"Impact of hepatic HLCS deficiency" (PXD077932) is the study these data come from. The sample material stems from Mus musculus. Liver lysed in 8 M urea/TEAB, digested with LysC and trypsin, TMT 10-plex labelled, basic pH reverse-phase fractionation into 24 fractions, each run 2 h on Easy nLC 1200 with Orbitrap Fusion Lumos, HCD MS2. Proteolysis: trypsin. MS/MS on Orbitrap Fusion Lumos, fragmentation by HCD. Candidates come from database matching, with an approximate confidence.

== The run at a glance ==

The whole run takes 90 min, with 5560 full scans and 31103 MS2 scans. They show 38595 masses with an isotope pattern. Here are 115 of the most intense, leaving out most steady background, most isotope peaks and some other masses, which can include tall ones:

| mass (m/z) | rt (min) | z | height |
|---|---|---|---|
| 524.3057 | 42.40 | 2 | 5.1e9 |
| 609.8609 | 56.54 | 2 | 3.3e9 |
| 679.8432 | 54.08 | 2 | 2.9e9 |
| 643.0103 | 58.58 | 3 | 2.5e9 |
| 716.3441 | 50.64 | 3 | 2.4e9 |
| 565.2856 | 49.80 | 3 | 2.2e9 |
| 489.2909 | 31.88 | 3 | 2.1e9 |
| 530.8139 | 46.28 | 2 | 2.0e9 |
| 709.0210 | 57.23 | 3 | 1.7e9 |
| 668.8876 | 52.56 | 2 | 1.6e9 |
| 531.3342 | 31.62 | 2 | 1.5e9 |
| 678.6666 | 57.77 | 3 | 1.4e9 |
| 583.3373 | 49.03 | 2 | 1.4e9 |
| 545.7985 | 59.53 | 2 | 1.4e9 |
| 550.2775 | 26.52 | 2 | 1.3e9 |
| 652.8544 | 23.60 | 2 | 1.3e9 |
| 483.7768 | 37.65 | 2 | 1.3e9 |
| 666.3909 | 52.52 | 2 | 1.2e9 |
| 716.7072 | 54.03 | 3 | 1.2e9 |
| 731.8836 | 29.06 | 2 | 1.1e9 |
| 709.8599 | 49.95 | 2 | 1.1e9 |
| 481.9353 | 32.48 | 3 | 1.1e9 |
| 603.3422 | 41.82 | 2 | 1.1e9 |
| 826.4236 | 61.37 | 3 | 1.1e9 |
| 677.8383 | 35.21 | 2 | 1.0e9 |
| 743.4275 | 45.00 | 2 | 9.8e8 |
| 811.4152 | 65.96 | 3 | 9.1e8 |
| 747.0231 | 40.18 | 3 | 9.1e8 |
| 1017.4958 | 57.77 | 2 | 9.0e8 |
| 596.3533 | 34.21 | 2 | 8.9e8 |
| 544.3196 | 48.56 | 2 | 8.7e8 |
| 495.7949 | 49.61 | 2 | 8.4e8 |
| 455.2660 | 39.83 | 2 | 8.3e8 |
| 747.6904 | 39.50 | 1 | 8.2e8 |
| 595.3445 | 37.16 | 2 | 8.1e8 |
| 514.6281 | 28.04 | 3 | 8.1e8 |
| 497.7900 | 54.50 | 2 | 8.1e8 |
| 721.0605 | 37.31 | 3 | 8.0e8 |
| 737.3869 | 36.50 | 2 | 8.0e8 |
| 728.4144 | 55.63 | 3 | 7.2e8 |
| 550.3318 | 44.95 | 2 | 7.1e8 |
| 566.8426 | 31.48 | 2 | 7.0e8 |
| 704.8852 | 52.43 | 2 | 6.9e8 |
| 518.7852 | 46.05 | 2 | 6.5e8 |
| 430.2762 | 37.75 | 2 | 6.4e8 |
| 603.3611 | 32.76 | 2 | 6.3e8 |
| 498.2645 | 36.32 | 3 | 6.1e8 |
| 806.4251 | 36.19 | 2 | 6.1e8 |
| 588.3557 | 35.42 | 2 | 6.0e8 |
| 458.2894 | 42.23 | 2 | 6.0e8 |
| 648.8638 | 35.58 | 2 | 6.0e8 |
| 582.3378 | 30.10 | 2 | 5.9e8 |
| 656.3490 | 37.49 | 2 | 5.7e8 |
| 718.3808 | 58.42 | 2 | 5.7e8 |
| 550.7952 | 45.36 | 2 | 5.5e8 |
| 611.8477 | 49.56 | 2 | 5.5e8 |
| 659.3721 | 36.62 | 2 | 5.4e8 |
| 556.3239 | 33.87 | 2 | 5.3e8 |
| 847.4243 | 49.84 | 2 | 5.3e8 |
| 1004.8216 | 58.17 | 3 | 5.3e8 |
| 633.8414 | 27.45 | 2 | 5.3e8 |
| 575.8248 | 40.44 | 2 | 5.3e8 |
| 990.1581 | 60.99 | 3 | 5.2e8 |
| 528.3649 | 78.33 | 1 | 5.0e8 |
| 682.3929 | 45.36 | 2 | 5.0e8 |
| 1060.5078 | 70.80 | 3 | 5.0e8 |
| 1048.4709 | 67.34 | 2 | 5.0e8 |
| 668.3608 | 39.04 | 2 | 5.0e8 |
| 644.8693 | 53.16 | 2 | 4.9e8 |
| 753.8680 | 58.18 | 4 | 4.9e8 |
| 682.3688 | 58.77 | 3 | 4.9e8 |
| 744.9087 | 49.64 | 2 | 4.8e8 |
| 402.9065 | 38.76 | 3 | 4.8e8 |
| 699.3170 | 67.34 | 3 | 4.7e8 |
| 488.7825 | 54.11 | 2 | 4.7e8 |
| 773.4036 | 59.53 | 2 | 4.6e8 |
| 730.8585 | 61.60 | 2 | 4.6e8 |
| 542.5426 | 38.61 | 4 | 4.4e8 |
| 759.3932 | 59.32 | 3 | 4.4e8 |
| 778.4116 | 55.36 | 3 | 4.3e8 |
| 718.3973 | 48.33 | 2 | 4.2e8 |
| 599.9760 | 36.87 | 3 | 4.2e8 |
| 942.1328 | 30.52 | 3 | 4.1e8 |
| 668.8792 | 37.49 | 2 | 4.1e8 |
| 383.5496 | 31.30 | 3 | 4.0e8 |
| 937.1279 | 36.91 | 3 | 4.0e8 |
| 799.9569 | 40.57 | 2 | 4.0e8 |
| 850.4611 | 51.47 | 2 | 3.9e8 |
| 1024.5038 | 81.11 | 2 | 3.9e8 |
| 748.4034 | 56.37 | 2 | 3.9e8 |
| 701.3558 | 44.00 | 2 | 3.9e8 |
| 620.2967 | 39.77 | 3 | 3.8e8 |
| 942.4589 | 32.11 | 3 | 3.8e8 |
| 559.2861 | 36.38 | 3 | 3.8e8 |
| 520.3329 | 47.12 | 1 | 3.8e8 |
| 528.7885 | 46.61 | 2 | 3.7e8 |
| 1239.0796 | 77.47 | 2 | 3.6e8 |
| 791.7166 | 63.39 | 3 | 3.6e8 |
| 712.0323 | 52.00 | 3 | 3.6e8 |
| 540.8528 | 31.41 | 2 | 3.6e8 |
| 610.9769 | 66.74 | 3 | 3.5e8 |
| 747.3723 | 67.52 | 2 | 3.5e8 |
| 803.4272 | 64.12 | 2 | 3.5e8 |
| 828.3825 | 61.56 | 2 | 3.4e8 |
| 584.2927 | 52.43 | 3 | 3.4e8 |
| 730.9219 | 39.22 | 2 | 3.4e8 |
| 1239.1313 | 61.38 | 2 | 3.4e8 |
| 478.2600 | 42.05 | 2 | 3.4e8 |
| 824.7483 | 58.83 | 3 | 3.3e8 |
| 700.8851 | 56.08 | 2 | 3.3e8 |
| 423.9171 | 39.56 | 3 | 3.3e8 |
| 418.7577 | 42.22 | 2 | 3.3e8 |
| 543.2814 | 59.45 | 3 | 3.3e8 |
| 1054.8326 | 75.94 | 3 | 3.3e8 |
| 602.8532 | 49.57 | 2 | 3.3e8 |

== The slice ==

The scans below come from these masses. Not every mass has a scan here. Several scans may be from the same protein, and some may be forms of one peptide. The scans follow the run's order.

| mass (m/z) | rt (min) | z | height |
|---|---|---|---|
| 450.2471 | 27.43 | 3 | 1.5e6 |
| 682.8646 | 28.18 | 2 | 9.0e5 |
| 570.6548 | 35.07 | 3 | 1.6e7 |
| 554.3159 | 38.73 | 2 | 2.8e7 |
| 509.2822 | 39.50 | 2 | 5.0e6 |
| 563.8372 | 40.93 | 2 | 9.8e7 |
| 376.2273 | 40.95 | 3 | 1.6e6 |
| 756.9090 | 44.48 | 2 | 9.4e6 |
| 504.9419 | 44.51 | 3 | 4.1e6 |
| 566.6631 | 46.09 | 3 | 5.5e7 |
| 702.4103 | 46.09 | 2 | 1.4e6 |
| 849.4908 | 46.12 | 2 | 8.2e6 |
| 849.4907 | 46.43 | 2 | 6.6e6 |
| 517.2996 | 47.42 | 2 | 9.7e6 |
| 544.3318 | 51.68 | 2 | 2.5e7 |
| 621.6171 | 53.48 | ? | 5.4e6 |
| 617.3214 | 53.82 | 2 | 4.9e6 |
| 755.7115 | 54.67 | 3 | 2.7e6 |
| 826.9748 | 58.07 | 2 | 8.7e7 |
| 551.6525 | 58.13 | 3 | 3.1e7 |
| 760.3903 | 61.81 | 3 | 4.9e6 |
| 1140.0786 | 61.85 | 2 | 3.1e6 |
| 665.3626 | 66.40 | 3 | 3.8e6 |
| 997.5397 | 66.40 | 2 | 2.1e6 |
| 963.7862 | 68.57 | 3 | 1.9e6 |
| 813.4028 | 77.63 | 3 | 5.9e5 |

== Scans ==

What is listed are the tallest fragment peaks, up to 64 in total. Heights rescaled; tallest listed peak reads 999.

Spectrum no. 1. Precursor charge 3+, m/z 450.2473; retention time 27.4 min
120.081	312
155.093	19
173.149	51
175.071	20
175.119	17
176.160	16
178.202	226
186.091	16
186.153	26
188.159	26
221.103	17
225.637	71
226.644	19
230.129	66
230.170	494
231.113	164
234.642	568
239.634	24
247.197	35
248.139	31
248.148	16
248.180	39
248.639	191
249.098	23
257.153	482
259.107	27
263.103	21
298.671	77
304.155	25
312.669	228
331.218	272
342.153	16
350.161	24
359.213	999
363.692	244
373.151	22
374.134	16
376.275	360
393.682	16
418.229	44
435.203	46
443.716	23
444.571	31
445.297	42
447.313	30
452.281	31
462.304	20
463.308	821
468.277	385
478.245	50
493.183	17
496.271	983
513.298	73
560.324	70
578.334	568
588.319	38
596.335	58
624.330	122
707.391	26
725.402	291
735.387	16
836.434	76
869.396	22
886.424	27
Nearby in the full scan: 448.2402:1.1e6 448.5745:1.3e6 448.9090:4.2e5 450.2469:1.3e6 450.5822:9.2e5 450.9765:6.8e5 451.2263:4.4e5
Likeliest peptide: [TMT6plex]-EHQFDSK[TMT6plex]
Estimated probability: 0.99
Source protein: Ankyrin-3 (Ank3, G5E8K5)
Identified fragments:
y1+: 376.275
y2+: 463.308
y3+: 578.334
y4+: 725.402
b1+: 359.213
b2+: 496.271
b2++: 248.639
b3+: 624.330
b3++: 312.669
b5+: 886.424
b5++: 443.716
y2-H2O+: 445.297
y3-H2O+: 560.324
y4-H2O+: 707.391
y5-NH3+: 836.434
y5-H2O++: 418.229
b2-H2O++: 239.634
b3-NH3++: 304.155
b5-NH3+: 869.396
b5-NH3++: 435.203
a1+: 331.218
a2+: 468.277
a3+: 596.335
precursor-NH3+++: 444.571
int FD: 263.103
imm(F): 120.081
cleaved tag: 230.170

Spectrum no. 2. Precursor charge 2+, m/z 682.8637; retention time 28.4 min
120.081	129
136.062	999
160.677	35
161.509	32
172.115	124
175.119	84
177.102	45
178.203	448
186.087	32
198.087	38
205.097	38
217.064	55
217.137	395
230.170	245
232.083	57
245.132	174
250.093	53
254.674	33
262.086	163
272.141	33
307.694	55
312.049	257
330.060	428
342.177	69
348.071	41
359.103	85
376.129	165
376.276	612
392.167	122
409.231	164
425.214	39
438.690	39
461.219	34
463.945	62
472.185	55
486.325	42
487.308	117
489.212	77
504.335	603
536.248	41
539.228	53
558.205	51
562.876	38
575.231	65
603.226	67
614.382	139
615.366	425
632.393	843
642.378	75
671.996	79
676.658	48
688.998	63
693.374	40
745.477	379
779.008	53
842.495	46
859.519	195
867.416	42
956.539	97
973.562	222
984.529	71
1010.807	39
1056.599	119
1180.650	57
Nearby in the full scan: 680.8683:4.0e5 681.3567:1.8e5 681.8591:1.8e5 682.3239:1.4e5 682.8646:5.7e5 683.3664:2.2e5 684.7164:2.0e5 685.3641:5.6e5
Likeliest peptide: unknown

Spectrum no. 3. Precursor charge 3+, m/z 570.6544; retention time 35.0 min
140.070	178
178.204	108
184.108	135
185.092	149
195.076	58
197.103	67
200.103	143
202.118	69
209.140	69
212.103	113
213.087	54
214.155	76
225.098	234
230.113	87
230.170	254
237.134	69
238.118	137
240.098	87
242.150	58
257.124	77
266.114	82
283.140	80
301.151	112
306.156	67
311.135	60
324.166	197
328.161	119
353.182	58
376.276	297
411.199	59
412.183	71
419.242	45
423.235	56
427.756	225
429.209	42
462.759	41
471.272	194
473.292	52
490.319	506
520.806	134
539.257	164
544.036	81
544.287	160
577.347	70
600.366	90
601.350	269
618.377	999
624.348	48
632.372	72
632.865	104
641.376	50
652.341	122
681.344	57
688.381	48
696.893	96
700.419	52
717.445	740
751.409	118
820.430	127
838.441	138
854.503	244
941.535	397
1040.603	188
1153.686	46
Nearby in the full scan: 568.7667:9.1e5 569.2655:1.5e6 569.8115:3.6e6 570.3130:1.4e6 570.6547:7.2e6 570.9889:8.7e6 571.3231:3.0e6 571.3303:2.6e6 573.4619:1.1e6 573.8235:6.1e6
Likeliest peptide: QTAQQIVSHVQNK[TMT6plex]
Estimated probability: 0.99
Source protein: Constitutive coactivator of PPAR-gamma-like protein 1 (FAM120A, Q6A0A9)
Identified fragments:
y1+: 376.276
y2+: 490.319
y3+: 618.377
y4+: 717.445
y5+: 854.503
y5++: 427.756
y6+: 941.535
y6++: 471.272
y7+: 1040.603
y7++: 520.806
y8+: 1153.686
y8++: 577.347
y9++: 641.376
b2+: 230.113
b3+: 301.151
b4+: 429.209
y2-NH3+: 473.292
y3-H2O+: 600.366
y3-NH3+: 601.350
y4-NH3+: 700.419
y5-NH3++: 419.242
y6-NH3++: 462.759
y9-H2O++: 632.372
y9-NH3++: 632.865
y10-NH3++: 696.893
b2-H2O+: 212.103
b2-NH3+: 213.087
b3-H2O+: 283.140
b4-H2O+: 411.199
b4-NH3+: 412.183
b5-H2O+: 539.257
b6-H2O+: 652.341
b7-H2O+: 751.409
b8-H2O+: 838.441
a2+: 202.118
int SH-CO: 197.103
int AQ: 200.103
int HV-CO: 209.140
int QI-CO: 214.155
int SH: 225.098
int HV: 237.134
int QI: 242.150
int QQ: 257.124
int VSH-H2O: 306.156
int VSH: 324.166
int AQQ: 328.161
int VSHV: 423.235
cleaved tag: 230.170

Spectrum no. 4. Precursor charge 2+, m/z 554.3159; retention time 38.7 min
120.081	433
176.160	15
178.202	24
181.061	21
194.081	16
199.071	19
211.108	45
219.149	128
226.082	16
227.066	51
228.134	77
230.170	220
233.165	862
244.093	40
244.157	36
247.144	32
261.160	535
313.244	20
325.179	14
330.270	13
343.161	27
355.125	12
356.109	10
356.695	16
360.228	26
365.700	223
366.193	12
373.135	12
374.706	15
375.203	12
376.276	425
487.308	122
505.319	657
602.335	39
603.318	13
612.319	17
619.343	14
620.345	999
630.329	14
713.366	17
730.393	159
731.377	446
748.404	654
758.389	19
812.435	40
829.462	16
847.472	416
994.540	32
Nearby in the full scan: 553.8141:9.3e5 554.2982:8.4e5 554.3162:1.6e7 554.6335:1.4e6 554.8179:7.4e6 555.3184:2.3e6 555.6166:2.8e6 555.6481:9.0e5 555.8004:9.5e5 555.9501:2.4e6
Likeliest peptide: LFVQDEK[TMT6plex]
Estimated probability: 0.99
Source protein: Dipeptidyl peptidase 3 (Dpp3, Q99KK7)
Identified fragments:
y1+: 376.276
y2+: 505.319
y3+: 620.345
y4+: 748.404
y4++: 374.706
y5+: 847.472
y6+: 994.540
b2+: 261.160
b3+: 360.228
b5+: 603.318
y2-H2O+: 487.308
y3-H2O+: 602.335
y4-H2O+: 730.393
y4-NH3+: 731.377
y4-H2O++: 365.700
y4-NH3++: 366.193
y5-H2O+: 829.462
a2+: 233.165
int FV-CO: 219.149
int VQ: 228.134
int QD: 244.093
int FV: 247.144
int VQD: 343.161
int QDE-H2O: 355.125
int QDE: 373.135
int FVQ: 375.203
imm(F): 120.081
cleaved tag: 230.170

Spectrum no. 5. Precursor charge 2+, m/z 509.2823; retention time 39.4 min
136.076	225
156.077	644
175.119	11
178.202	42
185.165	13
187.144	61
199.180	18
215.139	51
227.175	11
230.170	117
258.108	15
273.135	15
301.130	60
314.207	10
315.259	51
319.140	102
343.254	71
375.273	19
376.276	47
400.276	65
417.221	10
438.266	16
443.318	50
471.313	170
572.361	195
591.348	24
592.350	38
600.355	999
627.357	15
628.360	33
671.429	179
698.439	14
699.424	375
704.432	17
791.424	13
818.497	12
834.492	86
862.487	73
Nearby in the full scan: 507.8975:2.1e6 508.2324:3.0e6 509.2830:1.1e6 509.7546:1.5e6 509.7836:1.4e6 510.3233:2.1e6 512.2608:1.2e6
Likeliest peptide: [TMT6plex]-IGAEVYH
Estimated probability: 0.80
Competing matches: [TMT6plex]-LGAEVYH (confidence 0.20)
The I/L forms fit the peaks equally well.
Source protein: Alpha-enolase (Eno1, P17182) (or a close relative)
Identified fragments (best match):
y1+: 156.077
y2+: 319.140
b1+: 343.254
b2+: 400.276
b3+: 471.313
b4+: 600.355
b5+: 699.424
b6+: 862.487
y2-H2O+: 301.130
a1+: 315.259
a3+: 443.318
a4+: 572.361
a5+: 671.429
a6+: 834.492
int GAE: 258.108
imm(Y): 136.076
cleaved tag: 230.170

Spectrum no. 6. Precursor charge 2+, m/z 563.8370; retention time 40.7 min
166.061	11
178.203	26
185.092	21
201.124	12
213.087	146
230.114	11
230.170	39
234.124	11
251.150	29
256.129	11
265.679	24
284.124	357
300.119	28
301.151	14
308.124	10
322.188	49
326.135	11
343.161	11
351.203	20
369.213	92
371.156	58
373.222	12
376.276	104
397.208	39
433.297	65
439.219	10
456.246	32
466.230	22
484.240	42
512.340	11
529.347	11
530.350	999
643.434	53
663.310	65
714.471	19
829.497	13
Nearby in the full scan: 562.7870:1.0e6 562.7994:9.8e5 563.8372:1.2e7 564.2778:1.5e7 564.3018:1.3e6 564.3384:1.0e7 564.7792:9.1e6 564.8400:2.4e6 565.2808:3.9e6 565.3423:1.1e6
Likeliest peptide: LSPDAIPGK[TMT6plex]
Estimated probability: 0.99
Source protein: Fatty acid synthase (Fasn, P19096)
Identified fragments:
y1+: 376.276
y2+: 433.297
y3+: 530.350
y4+: 643.434
y5+: 714.471
y6+: 829.497
b2+: 201.124
b5+: 484.240
y3-H2O+: 512.340
b5-H2O+: 466.230
a5+: 456.246
int SP: 185.092
int PD: 213.087
int PDA: 284.124
int SPD: 300.119
int SPDA: 371.156
int PDAI: 397.208
cleaved tag: 230.170

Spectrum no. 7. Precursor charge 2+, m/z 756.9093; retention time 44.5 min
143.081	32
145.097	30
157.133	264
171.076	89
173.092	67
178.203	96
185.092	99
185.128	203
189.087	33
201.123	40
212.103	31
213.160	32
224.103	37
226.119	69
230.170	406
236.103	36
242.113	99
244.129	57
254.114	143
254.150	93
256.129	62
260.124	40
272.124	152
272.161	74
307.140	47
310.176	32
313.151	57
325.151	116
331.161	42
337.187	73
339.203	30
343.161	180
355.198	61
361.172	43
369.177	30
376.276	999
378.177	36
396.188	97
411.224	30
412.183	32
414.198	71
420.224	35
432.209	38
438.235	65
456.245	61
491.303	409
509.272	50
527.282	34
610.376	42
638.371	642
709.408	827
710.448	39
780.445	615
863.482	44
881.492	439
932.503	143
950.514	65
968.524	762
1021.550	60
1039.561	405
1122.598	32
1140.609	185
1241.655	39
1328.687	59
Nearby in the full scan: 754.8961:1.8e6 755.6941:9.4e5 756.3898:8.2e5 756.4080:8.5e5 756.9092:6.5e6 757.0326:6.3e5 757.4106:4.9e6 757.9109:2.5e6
Likeliest peptide: ALSTTASTAAFDK[TMT6plex]
Estimated probability: 0.99
Source protein: Selenocysteine-specific elongation factor (Eefsec, Q9JHW4)
Identified fragments:
y1+: 376.276
y2+: 491.303
y3+: 638.371
y4+: 709.408
y5+: 780.445
y6+: 881.492
y7+: 968.524
y8+: 1039.561
y9+: 1140.609
y10+: 1241.655
y11+: 1328.687
b2+: 185.128
b3+: 272.161
y6-H2O+: 863.482
y7-H2O+: 950.514
y8-H2O+: 1021.550
y9-H2O+: 1122.598
b3-H2O+: 254.150
b4-H2O+: 355.198
b5-H2O+: 456.245
b6-H2O+: 527.282
a2+: 157.133
int AA: 143.081
int TA-CO: 145.097
int ST-H2O: 171.076
int TA: 173.092
int ST: 189.087
int LS: 201.123
int TAA-H2O: 226.119
int TAS-H2O: 242.113
int TAA: 244.129
int TAS: 260.124
int ASTA: 331.161
int STTA: 361.172
cleaved tag: 230.170

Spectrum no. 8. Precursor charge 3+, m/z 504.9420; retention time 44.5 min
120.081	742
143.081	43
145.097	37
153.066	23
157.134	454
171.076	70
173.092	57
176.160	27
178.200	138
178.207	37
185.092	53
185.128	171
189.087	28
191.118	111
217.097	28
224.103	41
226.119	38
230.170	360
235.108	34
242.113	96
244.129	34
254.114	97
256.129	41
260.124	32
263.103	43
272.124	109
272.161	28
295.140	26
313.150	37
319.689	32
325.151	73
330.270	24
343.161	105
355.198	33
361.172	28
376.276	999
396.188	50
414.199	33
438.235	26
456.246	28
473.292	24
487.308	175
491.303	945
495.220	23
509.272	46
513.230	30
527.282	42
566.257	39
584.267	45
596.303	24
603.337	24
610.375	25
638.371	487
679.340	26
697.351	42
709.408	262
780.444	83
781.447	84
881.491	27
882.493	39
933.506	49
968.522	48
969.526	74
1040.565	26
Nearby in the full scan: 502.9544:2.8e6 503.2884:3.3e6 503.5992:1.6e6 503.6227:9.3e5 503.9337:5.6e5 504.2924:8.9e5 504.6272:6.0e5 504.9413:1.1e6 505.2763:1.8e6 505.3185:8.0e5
Same neutral mass as scan 7, in a different charge state and at about the same time. Shared peaks include that scan's b3+, y1+, y2+, y3+, y4+, y5+, y6+ and y7+.
Likeliest peptide: ALSTTASTAAFDK[TMT6plex]
Estimated probability: 0.99
Source protein: Selenocysteine-specific elongation factor (Eefsec, Q9JHW4)
Identified fragments:
y1+: 376.276
y2+: 491.303
y3+: 638.371
y3++: 319.689
y4+: 709.408
y5+: 780.444
y6+: 881.491
y7+: 968.522
b2+: 185.128
b3+: 272.161
y2-H2O+: 473.292
b4-H2O+: 355.198
b5-H2O+: 456.246
b6-H2O+: 527.282
a2+: 157.134
int AA: 143.081
int TA-CO: 145.097
int ST-H2O: 171.076
int TA: 173.092
int ST: 189.087
int TAA-H2O: 226.119
int FD-CO: 235.108
int TAS-H2O: 242.113
int TAA: 244.129
int TAS: 260.124
int FD: 263.103
int STTA: 361.172
imm(F): 120.081
cleaved tag: 230.170

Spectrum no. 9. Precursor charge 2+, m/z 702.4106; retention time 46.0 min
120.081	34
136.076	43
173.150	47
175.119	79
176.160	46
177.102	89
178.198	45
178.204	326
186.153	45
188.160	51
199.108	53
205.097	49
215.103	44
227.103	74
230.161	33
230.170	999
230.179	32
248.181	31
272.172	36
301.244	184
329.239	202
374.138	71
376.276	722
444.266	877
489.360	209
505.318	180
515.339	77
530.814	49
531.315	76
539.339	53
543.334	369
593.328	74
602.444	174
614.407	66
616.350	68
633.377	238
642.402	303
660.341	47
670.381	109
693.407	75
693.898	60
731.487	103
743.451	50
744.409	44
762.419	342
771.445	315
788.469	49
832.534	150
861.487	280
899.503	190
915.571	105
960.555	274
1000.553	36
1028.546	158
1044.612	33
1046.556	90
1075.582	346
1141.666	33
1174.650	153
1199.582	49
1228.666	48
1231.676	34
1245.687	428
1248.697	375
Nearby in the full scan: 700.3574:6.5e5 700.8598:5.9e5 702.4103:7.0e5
Likeliest peptide: [TMT6plex]-VN[Deamidated]VVEQEK[TMT6plex]
Estimated probability: 0.99
Source protein: Alpha-enolase (Eno1, P17182)
Identified fragments:
y1+: 376.276
y2+: 505.318
y3+: 633.377
y4+: 762.419
y5+: 861.487
y6+: 960.555
y7+: 1075.582
b1+: 329.239
b2+: 444.266
b3+: 543.334
b4+: 642.402
b5+: 771.445
b6+: 899.503
b7+: 1028.546
y3-NH3+: 616.350
y4-H2O+: 744.409
a1+: 301.244
a3+: 515.339
a4+: 614.407
a5+: 743.451
a7+: 1000.553
precursor-H2O++: 693.407
precursor-NH3++: 693.898
int N[Deamidated]V: 215.103
cleaved tag: 230.170

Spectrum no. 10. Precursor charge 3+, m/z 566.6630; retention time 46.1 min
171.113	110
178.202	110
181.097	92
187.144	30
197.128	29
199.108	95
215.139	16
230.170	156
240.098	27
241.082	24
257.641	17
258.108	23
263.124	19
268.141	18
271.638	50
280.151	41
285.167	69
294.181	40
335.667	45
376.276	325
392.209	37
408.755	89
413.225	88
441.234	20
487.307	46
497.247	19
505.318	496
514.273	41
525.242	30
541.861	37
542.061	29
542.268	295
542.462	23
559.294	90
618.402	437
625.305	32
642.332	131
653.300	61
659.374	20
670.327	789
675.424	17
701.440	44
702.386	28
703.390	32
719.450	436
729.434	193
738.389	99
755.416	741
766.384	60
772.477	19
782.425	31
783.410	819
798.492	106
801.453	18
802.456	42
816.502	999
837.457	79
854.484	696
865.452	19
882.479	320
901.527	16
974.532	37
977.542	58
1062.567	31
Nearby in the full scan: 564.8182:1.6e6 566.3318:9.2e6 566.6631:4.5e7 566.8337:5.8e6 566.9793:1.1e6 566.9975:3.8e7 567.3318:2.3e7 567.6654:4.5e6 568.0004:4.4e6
Likeliest peptide: RQQEQLVPTLEK[TMT6plex]
Estimated probability: 0.99
Source protein: Fatty acid synthase (Fasn, P19096)
Identified fragments:
y1+: 376.276
y2+: 505.318
y3+: 618.402
y4+: 719.450
y5+: 816.502
y5++: 408.755
b2+: 285.167
b3+: 413.225
b4+: 542.268
b4++: 271.638
b5+: 670.327
b5++: 335.667
b6+: 783.410
b6++: 392.209
b7+: 882.479
y2-H2O+: 487.307
y4-H2O+: 701.440
y5-H2O+: 798.492
b2-NH3+: 268.141
b4-NH3+: 525.242
b4-NH3++: 263.124
b5-NH3+: 653.300
b6-NH3+: 766.384
b7-NH3+: 865.452
b9-H2O+: 1062.567
a4+: 514.273
a5+: 642.332
a6+: 755.416
a7+: 854.484
int PT-CO: 171.113
int PT-H2O: 181.097
int TL-CO: 187.144
int VP: 197.128
int PT: 199.108
int TL: 215.139
int QE-H2O: 240.098
int QE: 258.108
int PTLE: 441.234
cleaved tag: 230.170

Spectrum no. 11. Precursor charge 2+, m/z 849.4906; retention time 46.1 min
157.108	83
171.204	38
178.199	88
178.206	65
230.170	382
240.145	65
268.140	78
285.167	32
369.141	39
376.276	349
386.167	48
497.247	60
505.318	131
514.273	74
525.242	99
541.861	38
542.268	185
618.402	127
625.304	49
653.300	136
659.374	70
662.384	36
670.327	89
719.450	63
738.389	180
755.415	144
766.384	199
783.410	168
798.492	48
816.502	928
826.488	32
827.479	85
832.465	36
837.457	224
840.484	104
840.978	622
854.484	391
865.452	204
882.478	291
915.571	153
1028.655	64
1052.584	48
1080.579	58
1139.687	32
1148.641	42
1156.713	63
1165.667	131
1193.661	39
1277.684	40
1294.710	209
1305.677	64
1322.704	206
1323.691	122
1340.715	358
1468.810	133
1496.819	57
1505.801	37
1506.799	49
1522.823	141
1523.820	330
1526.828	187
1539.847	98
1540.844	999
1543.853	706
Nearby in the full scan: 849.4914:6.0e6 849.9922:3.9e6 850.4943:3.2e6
Same neutral mass as scan 10, at another charge and at about the same time. Shared peaks include scan 10's b5+, b6+, b7+, y1+, y2+, y3+, y4+ and y5+.
Likeliest peptide: RQQEQLVPTLEK[TMT6plex]
Estimated probability: 0.99
Source protein: Fatty acid synthase (Fasn, P19096)
Identified fragments:
y1+: 376.276
y2+: 505.318
y3+: 618.402
y4+: 719.450
y5+: 816.502
y6+: 915.571
y7+: 1028.655
y8+: 1156.713
b2+: 285.167
b4+: 542.268
b5+: 670.327
b6+: 783.410
b7+: 882.478
b9+: 1080.579
b10+: 1193.661
b11+: 1322.704
y5-H2O+: 798.492
y8-NH3+: 1139.687
b2-NH3+: 268.140
b4-NH3+: 525.242
b5-NH3+: 653.300
b6-NH3+: 766.384
b7-NH3+: 865.452
b11-NH3+: 1305.677
a4+: 514.273
a6+: 755.415
a7+: 854.484
a9+: 1052.584
a10+: 1165.667
a11+: 1294.710
precursor-H2O++: 840.484
precursor-NH3++: 840.978
int QQE: 386.167
cleaved tag: 230.170

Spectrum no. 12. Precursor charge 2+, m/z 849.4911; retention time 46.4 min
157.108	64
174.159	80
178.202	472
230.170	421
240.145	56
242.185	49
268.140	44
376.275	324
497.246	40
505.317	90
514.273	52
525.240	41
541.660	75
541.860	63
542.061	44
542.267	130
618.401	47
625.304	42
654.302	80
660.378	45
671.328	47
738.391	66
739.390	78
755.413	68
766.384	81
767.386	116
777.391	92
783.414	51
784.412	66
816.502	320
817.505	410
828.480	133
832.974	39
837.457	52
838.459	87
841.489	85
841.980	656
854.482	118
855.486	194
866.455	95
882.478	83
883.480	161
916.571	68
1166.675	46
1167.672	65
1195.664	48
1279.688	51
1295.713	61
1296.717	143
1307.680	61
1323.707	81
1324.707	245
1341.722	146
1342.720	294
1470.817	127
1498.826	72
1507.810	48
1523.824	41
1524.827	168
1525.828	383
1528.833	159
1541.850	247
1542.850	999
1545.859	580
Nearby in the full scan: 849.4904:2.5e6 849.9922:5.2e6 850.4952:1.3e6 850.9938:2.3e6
The same neutral mass as scan 10, at another charge and at about the same time. Shared peaks include that scan's b4+, b6+, b7+, y1+, y2+, y3+ and y5+.
Likeliest peptide: RQQEQLVPTLEK[TMT6plex]
Estimated probability: 0.99
Source protein: Fatty acid synthase (Fasn, P19096)
Identified fragments:
y1+: 376.275
y2+: 505.317
y3+: 618.401
y5+: 816.502
b4+: 542.267
b6+: 783.414
b7+: 882.478
b2-NH3+: 268.140
b4-NH3+: 525.240
b6-NH3+: 766.384
a4+: 514.273
a6+: 755.413
a7+: 854.482
cleaved tag: 230.170

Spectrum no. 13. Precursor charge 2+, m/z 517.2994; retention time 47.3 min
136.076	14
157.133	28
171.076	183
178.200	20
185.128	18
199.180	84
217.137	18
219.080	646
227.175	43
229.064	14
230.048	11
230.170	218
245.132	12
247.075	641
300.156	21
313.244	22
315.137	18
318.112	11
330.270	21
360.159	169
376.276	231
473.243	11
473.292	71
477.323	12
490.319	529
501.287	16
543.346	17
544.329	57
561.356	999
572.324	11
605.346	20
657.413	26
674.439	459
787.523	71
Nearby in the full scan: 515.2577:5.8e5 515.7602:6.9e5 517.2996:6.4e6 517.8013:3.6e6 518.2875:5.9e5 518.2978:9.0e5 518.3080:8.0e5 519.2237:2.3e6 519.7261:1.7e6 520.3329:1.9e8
Likeliest peptide: [Acetyl]-MSVLQGK[TMT6plex]
Estimated probability: 0.85
Source protein: Mpv17-like protein (Mpv17l, Q99MS3)
Identified fragments:
y1+: 376.276
y3+: 561.356
y4+: 674.439
b3+: 360.159
b4+: 473.243
y3-H2O+: 543.346
y3-NH3+: 544.329
y4-NH3+: 657.413
cleaved tag: 230.170

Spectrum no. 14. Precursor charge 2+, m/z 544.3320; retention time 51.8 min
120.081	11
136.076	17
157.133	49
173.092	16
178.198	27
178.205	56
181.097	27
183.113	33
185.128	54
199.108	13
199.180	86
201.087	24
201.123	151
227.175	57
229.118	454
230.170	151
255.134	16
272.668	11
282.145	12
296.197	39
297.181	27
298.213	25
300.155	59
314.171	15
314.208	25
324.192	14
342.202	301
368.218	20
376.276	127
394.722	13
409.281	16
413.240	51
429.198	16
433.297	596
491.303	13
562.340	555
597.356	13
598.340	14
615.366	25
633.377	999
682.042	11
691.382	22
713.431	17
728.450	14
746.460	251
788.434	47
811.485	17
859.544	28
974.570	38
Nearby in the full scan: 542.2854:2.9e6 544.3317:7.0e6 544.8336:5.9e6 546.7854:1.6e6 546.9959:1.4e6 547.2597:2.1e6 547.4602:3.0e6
Likeliest peptide: IDLLAEGK[TMT6plex]
Estimated probability: 0.99
Source protein: Selenocysteine-specific elongation factor (Eefsec, Q9JHW4)
Identified fragments:
y1+: 376.276
y2+: 433.297
y3+: 562.340
y4+: 633.377
y5+: 746.460
y6+: 859.544
y7+: 974.570
b2+: 229.118
b3+: 342.202
y4-H2O+: 615.366
y5-H2O+: 728.450
b3-H2O+: 324.192
a2+: 201.123
a3+: 314.208
int LA-CO: 157.133
int AE-CO: 173.092
int LA: 185.128
int LL-CO: 199.180
int AE: 201.087
int LL: 227.175
int LLA: 298.213
int LAE: 314.171
int DLLA: 413.240
cleaved tag: 230.170

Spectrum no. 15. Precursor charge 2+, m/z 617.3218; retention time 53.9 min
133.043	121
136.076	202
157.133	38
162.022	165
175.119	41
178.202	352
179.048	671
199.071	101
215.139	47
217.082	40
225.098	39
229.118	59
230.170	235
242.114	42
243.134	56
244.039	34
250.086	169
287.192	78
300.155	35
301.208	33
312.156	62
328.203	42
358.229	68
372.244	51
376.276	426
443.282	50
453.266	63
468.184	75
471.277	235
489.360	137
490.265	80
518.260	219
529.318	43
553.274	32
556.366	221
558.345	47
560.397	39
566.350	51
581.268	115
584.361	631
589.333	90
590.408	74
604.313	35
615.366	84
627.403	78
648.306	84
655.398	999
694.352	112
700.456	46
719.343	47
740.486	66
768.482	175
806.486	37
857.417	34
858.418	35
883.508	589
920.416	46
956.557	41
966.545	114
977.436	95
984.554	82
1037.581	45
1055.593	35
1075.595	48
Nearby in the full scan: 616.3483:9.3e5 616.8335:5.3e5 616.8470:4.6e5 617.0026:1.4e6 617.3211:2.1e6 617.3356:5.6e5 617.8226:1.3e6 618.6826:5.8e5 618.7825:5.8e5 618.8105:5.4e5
Likeliest peptide: [TMT6plex]-GPSIALDTAC[Carbamidomethyl]
Estimated probability: 0.99
Source protein: Fatty acid synthase (Fasn, P19096)
Identified fragments:
y1+: 179.048
y2+: 250.086
b1+: 287.192
b3+: 471.277
b4+: 584.361
b5+: 655.398
b6+: 768.482
b7+: 883.508
b8+: 984.554
b9+: 1055.593
b3-H2O+: 453.266
b4-H2O+: 566.350
b8-H2O+: 966.545
b9-H2O+: 1037.581
a3+: 443.282
a4+: 556.366
a5+: 627.403
a6+: 740.486
a8+: 956.557
int DT-H2O: 199.071
int DT: 217.082
int LD: 229.118
int ALD: 300.155
imm(C(cam)): 133.043
cleaved tag: 230.170

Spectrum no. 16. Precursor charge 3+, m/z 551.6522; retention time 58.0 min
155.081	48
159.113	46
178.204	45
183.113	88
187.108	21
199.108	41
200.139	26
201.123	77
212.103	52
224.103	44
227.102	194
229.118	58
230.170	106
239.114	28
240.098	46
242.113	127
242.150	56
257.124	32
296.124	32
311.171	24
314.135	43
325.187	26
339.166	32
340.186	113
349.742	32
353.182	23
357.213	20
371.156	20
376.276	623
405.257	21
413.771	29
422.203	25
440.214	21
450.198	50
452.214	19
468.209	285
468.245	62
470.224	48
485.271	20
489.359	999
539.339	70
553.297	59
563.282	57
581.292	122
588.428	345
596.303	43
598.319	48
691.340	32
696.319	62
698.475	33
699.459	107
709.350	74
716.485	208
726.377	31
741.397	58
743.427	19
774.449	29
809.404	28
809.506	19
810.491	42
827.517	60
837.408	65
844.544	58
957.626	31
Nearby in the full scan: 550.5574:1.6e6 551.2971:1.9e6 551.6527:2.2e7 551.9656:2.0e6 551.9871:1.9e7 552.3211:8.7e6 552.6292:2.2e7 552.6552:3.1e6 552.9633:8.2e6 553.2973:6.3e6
Likeliest peptide: LDPGSPELQQVLK[TMT6plex]
Estimated probability: 0.99
Source protein: Fatty acid synthase (Fasn, P19096)
Identified fragments:
y1+: 376.276
y2+: 489.359
y3+: 588.428
y4+: 716.485
y5+: 844.544
y6+: 957.626
b2+: 229.118
b5+: 470.224
b7+: 696.319
b8+: 809.404
y4-H2O+: 698.475
y4-NH3+: 699.459
y5-NH3+: 827.517
b5-H2O+: 452.214
a2+: 201.123
int PG: 155.081
int PE-CO: 199.108
int PGS-H2O: 224.103
int PE: 227.102
int PGS: 242.113
int LQ: 242.150
int QQ: 257.124
int SPE-H2O: 296.124
int SPE: 314.135
int PGSP: 339.166
int PEL: 340.186
int GSPE: 371.156
int PGSPE: 468.209
int PELQ: 468.245
int PGSPEL: 581.292
int PELQQ: 596.303
cleaved tag: 230.170

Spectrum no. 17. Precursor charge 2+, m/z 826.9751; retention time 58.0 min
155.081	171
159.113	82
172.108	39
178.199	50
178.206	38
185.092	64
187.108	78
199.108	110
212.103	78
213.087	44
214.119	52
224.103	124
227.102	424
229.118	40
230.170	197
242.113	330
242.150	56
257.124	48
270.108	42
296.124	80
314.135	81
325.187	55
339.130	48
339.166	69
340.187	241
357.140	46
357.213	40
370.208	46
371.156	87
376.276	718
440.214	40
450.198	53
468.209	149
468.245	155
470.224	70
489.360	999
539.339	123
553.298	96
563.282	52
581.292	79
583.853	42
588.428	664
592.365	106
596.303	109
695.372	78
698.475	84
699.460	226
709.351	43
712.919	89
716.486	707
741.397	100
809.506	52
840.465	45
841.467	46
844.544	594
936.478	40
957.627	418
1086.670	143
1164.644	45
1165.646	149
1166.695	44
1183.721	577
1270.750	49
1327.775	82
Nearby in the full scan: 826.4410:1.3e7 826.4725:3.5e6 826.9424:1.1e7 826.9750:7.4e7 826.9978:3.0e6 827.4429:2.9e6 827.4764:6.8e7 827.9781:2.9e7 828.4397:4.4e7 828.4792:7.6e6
Same neutral mass as scan 16, at another charge and at about the same time. Shared peaks include scan 16's b2+, b5+, y1+, y2+, y3+, y4+, y5+ and y6+.
Likeliest peptide: LDPGSPELQQVLK[TMT6plex]
Estimated probability: 0.99
Source protein: Fatty acid synthase (Fasn, P19096)
Identified fragments:
y1+: 376.276
y2+: 489.360
y3+: 588.428
y4+: 716.486
y5+: 844.544
y6+: 957.627
y7+: 1086.670
y8+: 1183.721
y8++: 592.365
y9+: 1270.750
y10+: 1327.775
y11++: 712.919
b2+: 229.118
b5+: 470.224
y4-H2O+: 698.475
y4-NH3+: 699.460
y8-NH3+: 1166.695
y8-NH3++: 583.853
int PG: 155.081
int SP: 185.092
int PE-CO: 199.108
int DP: 213.087
int PGS-H2O: 224.103
int PE: 227.102
int PGS: 242.113
int LQ: 242.150
int QQ: 257.124
int DPG: 270.108
int SPE-H2O: 296.124
int SPE: 314.135
int PGSP: 339.166
int PEL: 340.187
int DPGS: 357.140
int LQQ: 370.208
int GSPE: 371.156
int PGSPE: 468.209
int PELQ: 468.245
int PGSPEL: 581.292
int PELQQ: 596.303
int PELQQV: 695.372
cleaved tag: 230.170

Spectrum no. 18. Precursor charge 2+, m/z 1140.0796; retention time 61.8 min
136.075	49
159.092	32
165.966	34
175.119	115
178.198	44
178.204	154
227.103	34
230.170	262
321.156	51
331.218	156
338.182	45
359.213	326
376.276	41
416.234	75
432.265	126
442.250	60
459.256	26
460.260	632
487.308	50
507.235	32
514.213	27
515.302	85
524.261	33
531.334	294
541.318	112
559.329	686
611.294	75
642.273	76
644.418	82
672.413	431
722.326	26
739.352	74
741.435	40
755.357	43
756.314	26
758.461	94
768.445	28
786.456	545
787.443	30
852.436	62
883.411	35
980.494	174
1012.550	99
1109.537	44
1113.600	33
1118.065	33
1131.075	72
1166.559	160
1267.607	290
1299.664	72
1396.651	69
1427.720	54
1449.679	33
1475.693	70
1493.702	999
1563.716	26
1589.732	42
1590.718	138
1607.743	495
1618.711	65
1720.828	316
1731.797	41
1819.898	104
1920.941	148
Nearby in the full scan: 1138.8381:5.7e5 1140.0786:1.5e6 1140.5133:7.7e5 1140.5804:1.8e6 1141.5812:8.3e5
Likeliest peptide: [TMT6plex]-ETVINPETGEQIQSWYR
Estimated probability: 0.99
Source protein: Dipeptidyl peptidase 3 (Dpp3, Q99KK7)
Identified fragments:
y1+: 175.119
y2+: 338.182
y3+: 524.261
y4+: 611.294
y5+: 739.352
y6+: 852.436
y7+: 980.494
y8+: 1109.537
y9+: 1166.559
y10+: 1267.607
y11+: 1396.651
y12+: 1493.702
y13+: 1607.743
y14+: 1720.828
y15+: 1819.898
y16+: 1920.941
b1+: 359.213
b2+: 460.260
b3+: 559.329
b4+: 672.413
b5+: 786.456
b7+: 1012.550
b8+: 1113.600
b10+: 1299.664
b11+: 1427.720
y2-NH3+: 321.156
y3-NH3+: 507.235
y5-NH3+: 722.326
y12-H2O+: 1475.693
y13-H2O+: 1589.732
y13-NH3+: 1590.718
b2-H2O+: 442.250
b3-H2O+: 541.318
b5-H2O+: 768.445
a1+: 331.218
a2+: 432.265
a3+: 531.334
a4+: 644.418
a5+: 758.461
precursor-H2O++: 1131.075
int PE: 227.103
int PETGE: 514.213
int PETGEQ: 642.273
imm(Y): 136.075
imm(W): 159.092
cleaved tag: 230.170

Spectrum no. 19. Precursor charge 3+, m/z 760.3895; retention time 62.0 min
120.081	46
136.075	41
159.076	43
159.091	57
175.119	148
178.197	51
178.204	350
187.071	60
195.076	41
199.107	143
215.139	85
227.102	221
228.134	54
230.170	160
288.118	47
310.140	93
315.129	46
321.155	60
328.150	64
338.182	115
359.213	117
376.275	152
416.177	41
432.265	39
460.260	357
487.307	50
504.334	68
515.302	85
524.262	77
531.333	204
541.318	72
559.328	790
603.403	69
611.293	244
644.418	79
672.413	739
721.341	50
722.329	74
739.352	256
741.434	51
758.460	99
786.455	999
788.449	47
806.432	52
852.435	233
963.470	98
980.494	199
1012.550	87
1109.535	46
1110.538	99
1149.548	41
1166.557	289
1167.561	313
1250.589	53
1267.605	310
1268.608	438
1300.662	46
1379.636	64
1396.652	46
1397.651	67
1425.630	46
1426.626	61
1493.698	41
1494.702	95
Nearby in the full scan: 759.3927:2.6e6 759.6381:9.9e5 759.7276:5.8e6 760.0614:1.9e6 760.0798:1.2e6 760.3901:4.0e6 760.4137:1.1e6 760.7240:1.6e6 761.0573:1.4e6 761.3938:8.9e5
The same neutral mass as scan 18, at another charge and at about the same time. Shared peaks include scan 18's y5+, y6+, y7+, y8+, y9+, y10+, y11+ and y12+.
Likeliest peptide: [TMT6plex]-ETVINPETGEQIQSWYR
Estimated probability: 0.99
Source protein: Dipeptidyl peptidase 3 (Dpp3, Q99KK7)
Identified fragments:
y1+: 175.119
y2+: 338.182
y3+: 524.262
y4+: 611.293
y5+: 739.352
y6+: 852.435
y7+: 980.494
y8+: 1109.535
y9+: 1166.557
y10+: 1267.605
y11+: 1396.652
y12+: 1493.698
b1+: 359.213
b2+: 460.260
b3+: 559.328
b4+: 672.413
b5+: 786.455
b7+: 1012.550
y2-NH3+: 321.155
y5-H2O+: 721.341
y5-NH3+: 722.329
y7-NH3+: 963.470
y10-NH3+: 1250.589
b3-H2O+: 541.318
a2+: 432.265
a3+: 531.333
a4+: 644.418
a5+: 758.460
int TG: 159.076
int GE: 187.071
int PE-CO: 199.107
int PE: 227.102
int IN: 228.134
int ETG: 288.118
int PET-H2O: 310.140
int GEQ: 315.129
int PET: 328.150
int TGEQ: 416.177
imm(Y): 136.075
imm(W): 159.091
cleaved tag: 230.170
y9+ M+1: 1167.561
y10+ M+1: 1268.608
y11+ M+1: 1397.651

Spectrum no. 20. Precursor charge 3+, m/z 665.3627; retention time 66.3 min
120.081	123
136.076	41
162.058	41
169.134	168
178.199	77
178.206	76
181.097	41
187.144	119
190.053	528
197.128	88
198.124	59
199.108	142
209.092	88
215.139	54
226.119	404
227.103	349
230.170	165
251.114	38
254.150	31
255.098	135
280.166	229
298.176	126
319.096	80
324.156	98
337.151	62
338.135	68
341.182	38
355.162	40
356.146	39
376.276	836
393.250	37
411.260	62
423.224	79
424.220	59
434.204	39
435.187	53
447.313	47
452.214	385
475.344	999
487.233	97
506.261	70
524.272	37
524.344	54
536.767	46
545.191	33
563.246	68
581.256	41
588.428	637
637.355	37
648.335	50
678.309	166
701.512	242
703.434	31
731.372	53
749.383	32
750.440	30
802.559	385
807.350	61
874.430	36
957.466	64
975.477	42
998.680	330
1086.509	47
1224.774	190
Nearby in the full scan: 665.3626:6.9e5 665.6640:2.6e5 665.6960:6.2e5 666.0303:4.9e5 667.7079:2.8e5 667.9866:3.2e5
Likeliest peptide: [Acetyl]-M[Oxidation]EPEPQPEPVTLLVK[TMT6plex]
Estimated probability: 0.99
Source protein: Homocysteine-responsive endoplasmic reticulum-resident ubiquitin-like domain member 1 protein (Herpud1, Q9JJK5)
Identified fragments:
y1+: 376.276
y2+: 475.344
y3+: 588.428
y4+: 701.512
y5+: 802.559
y7+: 998.680
y9+: 1224.774
b1+: 190.053
b2+: 319.096
b4+: 545.191
b2-CH4SO+: 255.098
a1+: 162.058
int PV-CO: 169.134
int TL-CO: 187.144
int PV: 197.128
int PQ-CO: 198.124
int EP-CO: 199.108
int EP-H2O: 209.092
int TL: 215.139
int PQ: 226.119
int EP: 227.103
int PVT-H2O: 280.166
int PVT: 298.176
int PEP: 324.156
int EPQ-H2O: 337.151
int EPE-H2O: 338.135
int EPQ: 355.162
int EPE: 356.146
int PVTL: 411.260
int PEPV: 423.224
int PEPQ: 452.214
int PEPVT: 524.272
int PVTLL: 524.344
int PEPVTL: 637.355
int PQPEPV: 648.335
int PEPQPE: 678.309
cleaved tag: 230.170

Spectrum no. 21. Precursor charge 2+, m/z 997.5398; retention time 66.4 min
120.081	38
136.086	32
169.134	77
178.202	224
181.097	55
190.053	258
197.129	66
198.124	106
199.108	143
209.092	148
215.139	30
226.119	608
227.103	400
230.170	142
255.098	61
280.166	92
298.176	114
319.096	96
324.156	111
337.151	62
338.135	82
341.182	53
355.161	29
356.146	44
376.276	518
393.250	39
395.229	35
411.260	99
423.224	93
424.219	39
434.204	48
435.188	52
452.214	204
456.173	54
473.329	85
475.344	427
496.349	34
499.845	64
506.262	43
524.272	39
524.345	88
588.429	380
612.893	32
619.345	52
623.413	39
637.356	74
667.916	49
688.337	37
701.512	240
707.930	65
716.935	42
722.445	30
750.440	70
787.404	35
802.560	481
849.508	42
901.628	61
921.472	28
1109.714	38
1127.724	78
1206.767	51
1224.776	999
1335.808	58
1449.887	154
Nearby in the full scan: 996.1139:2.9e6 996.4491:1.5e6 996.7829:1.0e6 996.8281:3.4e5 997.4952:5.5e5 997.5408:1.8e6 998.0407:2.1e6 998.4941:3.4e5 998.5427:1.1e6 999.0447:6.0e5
The same neutral mass as scan 20, in a different charge state and at about the same time. The peaks in common include that scan's b1+, b2+, y1+, y2+, y3+, y4+, y5+ and y9+.
Likeliest peptide: [Acetyl]-M[Oxidation]EPEPQPEPVTLLVK[TMT6plex]
Estimated probability: 0.99
Source protein: Homocysteine-responsive endoplasmic reticulum-resident ubiquitin-like domain member 1 protein (Herpud1, Q9JJK5)
Identified fragments:
y1+: 376.276
y2+: 475.344
y3+: 588.429
y4+: 701.512
y5+: 802.560
y6+: 901.628
y7++: 499.845
y8+: 1127.724
y9+: 1224.776
y9++: 612.893
y11+: 1449.887
b1+: 190.053
b2+: 319.096
y8-H2O+: 1109.714
y9-H2O+: 1206.767
y10-NH3+: 1335.808
y10-H2O++: 667.916
y11-NH3++: 716.935
b2-CH4SO+: 255.098
int PV-CO: 169.134
int PV: 197.129
int PQ-CO: 198.124
int EP-CO: 199.108
int EP-H2O: 209.092
int TL: 215.139
int PQ: 226.119
int EP: 227.103
int PVT-H2O: 280.166
int PVT: 298.176
int PEP: 324.156
int EPQ-H2O: 337.151
int EPE-H2O: 338.135
int EPQ: 355.161
int EPE: 356.146
int PVTL: 411.260
int PEPV: 423.224
int PEPQ: 452.214
int PEPVT: 524.272
int PVTLL: 524.345
int PVTLLV: 623.413
int PEPVTL: 637.356
cleaved tag: 230.170

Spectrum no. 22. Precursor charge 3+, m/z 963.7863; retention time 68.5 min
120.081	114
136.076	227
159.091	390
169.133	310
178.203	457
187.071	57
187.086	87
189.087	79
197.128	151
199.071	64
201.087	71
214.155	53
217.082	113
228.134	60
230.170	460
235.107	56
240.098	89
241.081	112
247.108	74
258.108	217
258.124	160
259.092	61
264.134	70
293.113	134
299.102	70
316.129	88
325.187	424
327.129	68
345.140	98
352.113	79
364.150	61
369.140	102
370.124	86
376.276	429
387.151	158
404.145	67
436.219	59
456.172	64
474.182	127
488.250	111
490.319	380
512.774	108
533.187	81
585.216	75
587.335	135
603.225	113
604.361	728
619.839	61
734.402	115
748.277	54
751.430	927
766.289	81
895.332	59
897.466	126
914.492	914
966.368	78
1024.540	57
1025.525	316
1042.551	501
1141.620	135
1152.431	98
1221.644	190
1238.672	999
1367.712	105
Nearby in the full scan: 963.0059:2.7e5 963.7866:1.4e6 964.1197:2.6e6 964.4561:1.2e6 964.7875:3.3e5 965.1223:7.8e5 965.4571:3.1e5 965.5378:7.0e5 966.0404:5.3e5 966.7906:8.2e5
Likeliest peptide: SEQEEYEAEGIAWEPVQYFNNK[TMT6plex]
Estimated probability: 0.99
Source protein: Unconventional myosin-Ic (Myo1c, Q9WTI7)
Identified fragments:
y1+: 376.276
y2+: 490.319
y3+: 604.361
y4+: 751.430
y5+: 914.492
y6+: 1042.551
y7+: 1141.620
y8+: 1238.672
y8++: 619.839
y9+: 1367.712
b2+: 217.082
b3+: 345.140
b4+: 474.182
b5+: 603.225
b6+: 766.289
b7+: 895.332
b8+: 966.368
b10+: 1152.431
y3-NH3+: 587.335
y4-NH3+: 734.402
y5-NH3+: 897.466
y6-NH3+: 1025.525
y8-NH3+: 1221.644
b2-H2O+: 199.071
b3-H2O+: 327.129
b4-H2O+: 456.172
b5-H2O+: 585.216
b6-H2O+: 748.277
a2+: 189.087
int PV-CO: 169.133
int EG: 187.071
int PV: 197.128
int EA: 201.087
int VQ: 228.134
int EQ-H2O: 240.098
int EE-H2O: 241.081
int EQ: 258.108
int AW: 258.124
int EE: 259.092
int EY: 293.113
int WE: 316.129
int PVQ: 325.187
int YEA: 364.150
int EQE-H2O: 369.140
int EQE: 387.151
int PVQY: 488.250
imm(F): 120.081
imm(Y): 136.076
imm(W): 159.091
cleaved tag: 230.170

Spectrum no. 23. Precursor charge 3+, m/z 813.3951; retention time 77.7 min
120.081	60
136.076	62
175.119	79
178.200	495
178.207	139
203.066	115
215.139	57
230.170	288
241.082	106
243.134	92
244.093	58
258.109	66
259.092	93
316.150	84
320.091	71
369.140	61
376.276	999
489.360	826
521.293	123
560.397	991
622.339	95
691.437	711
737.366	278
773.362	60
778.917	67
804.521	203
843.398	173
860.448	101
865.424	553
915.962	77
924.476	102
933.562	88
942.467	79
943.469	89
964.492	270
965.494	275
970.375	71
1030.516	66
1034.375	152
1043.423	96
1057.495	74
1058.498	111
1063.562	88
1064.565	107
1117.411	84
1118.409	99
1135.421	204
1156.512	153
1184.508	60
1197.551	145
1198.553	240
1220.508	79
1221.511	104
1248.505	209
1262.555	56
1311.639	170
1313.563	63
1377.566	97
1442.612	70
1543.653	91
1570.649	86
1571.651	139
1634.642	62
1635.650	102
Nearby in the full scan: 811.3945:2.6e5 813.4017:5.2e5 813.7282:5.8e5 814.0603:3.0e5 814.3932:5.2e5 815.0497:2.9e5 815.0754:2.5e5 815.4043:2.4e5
Likeliest peptide: [TMT6plex]-AGYTDQVVIGM[Oxidation]DVAASEFYR as its M+1 isotope
Estimated probability: 0.35
Source protein: Alpha-enolase (Eno1, P17182), if the peptide is right
Identified fragments:
y1+: 175.119
y7+: 843.398
y8+: 942.467
y9+: 1057.495
b3+: 521.293
b4+: 622.339
b5+: 737.366
b6+: 865.424
b7+: 964.492
b8+: 1063.562
y11-CH4SO+: 1197.551
imm(F): 120.081
imm(Y): 136.076
cleaved tag: 230.170
y8+ M+1: 943.469
b7+ M+1: 965.494
y9+ M+1: 1058.498
b8+ M+1: 1064.565
y11-CH4SO+ M+1: 1198.553

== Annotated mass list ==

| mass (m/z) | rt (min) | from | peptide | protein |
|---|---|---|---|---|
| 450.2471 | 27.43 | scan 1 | [TMT6plex]-EHQFDSK[TMT6plex] | Ank3 |
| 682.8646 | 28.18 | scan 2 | no label | - |
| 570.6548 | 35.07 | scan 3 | QTAQQIVSHVQNK[TMT6plex] | FAM120A |
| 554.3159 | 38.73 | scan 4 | LFVQDEK[TMT6plex] | Dpp3 |
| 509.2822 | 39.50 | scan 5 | [TMT6plex]-IGAEVYH (I or L uncertain) | Eno1 (or a close relative) |
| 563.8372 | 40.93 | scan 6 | LSPDAIPGK[TMT6plex] | Fasn |
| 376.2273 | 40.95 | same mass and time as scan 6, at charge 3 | LSPDAIPGK[TMT6plex] | Fasn |
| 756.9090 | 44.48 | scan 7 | ALSTTASTAAFDK[TMT6plex] | Eefsec |
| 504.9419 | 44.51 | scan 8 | ALSTTASTAAFDK[TMT6plex] | Eefsec |
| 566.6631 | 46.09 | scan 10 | RQQEQLVPTLEK[TMT6plex] | Fasn |
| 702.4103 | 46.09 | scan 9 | [TMT6plex]-VN[Deamidated]VVEQEK[TMT6plex] | Eno1 |
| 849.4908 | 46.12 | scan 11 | RQQEQLVPTLEK[TMT6plex] | Fasn |
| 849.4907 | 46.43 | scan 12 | RQQEQLVPTLEK[TMT6plex] | Fasn |
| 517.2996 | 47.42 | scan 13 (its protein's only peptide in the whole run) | [Acetyl]-MSVLQGK[TMT6plex] | Mpv17l (rests on one peptide) |
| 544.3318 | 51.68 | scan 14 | IDLLAEGK[TMT6plex] | Eefsec |
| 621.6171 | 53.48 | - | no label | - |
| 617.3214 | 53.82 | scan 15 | [TMT6plex]-GPSIALDTAC[Carbamidomethyl] | Fasn |
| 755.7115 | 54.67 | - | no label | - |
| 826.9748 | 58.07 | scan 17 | LDPGSPELQQVLK[TMT6plex] | Fasn |
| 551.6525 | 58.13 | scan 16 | LDPGSPELQQVLK[TMT6plex] | Fasn |
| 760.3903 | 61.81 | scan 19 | [TMT6plex]-ETVINPETGEQIQSWYR | Dpp3 |
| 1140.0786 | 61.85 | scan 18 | [TMT6plex]-ETVINPETGEQIQSWYR | Dpp3 |
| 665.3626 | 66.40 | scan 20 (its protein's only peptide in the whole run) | [Acetyl]-M[Oxidation]EPEPQPEPVTLLVK[TMT6plex] | Herpud1 (rests on one peptide) |
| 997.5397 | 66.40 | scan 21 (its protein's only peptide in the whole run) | [Acetyl]-M[Oxidation]EPEPQPEPVTLLVK[TMT6plex] | Herpud1 (rests on one peptide) |
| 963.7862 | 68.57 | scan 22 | SEQEEYEAEGIAWEPVQYFNNK[TMT6plex] | Myo1c |
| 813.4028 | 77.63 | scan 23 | [TMT6plex]-AGYTDQVVIGM[Oxidation]DVAASEFYR as its M+1 isotope (only a guess) | Eno1, if the peptide is right |

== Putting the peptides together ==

- Scans 4, 18 and 19: 2 peptides of Dipeptidyl peptidase 3 (Dpp3, Q99KK7). These scans cover residues 460-466 and 474-490 of its 738 residues.
- Scans 5 and 9: 2 peptides of Alpha-enolase (Eno1, P17182). These scans cover residues 82-89 and 184-190 of its 434 residues. 1 of the peptides could also come from a close relative. Scan 23 may belong here too.
- Scans 6, 10, 11, 12, 15, 16 and 17: 4 peptides of Fatty acid synthase (Fasn, P19096). These scans cover residues 152-161, 1106-1117, 1479-1491 and 1576-1584 of its 2504 residues.
- Scans 7, 8 and 14: 2 peptides of Selenocysteine-specific elongation factor (Eefsec, Q9JHW4). These scans cover residues 26-38 and 134-141 of its 583 residues.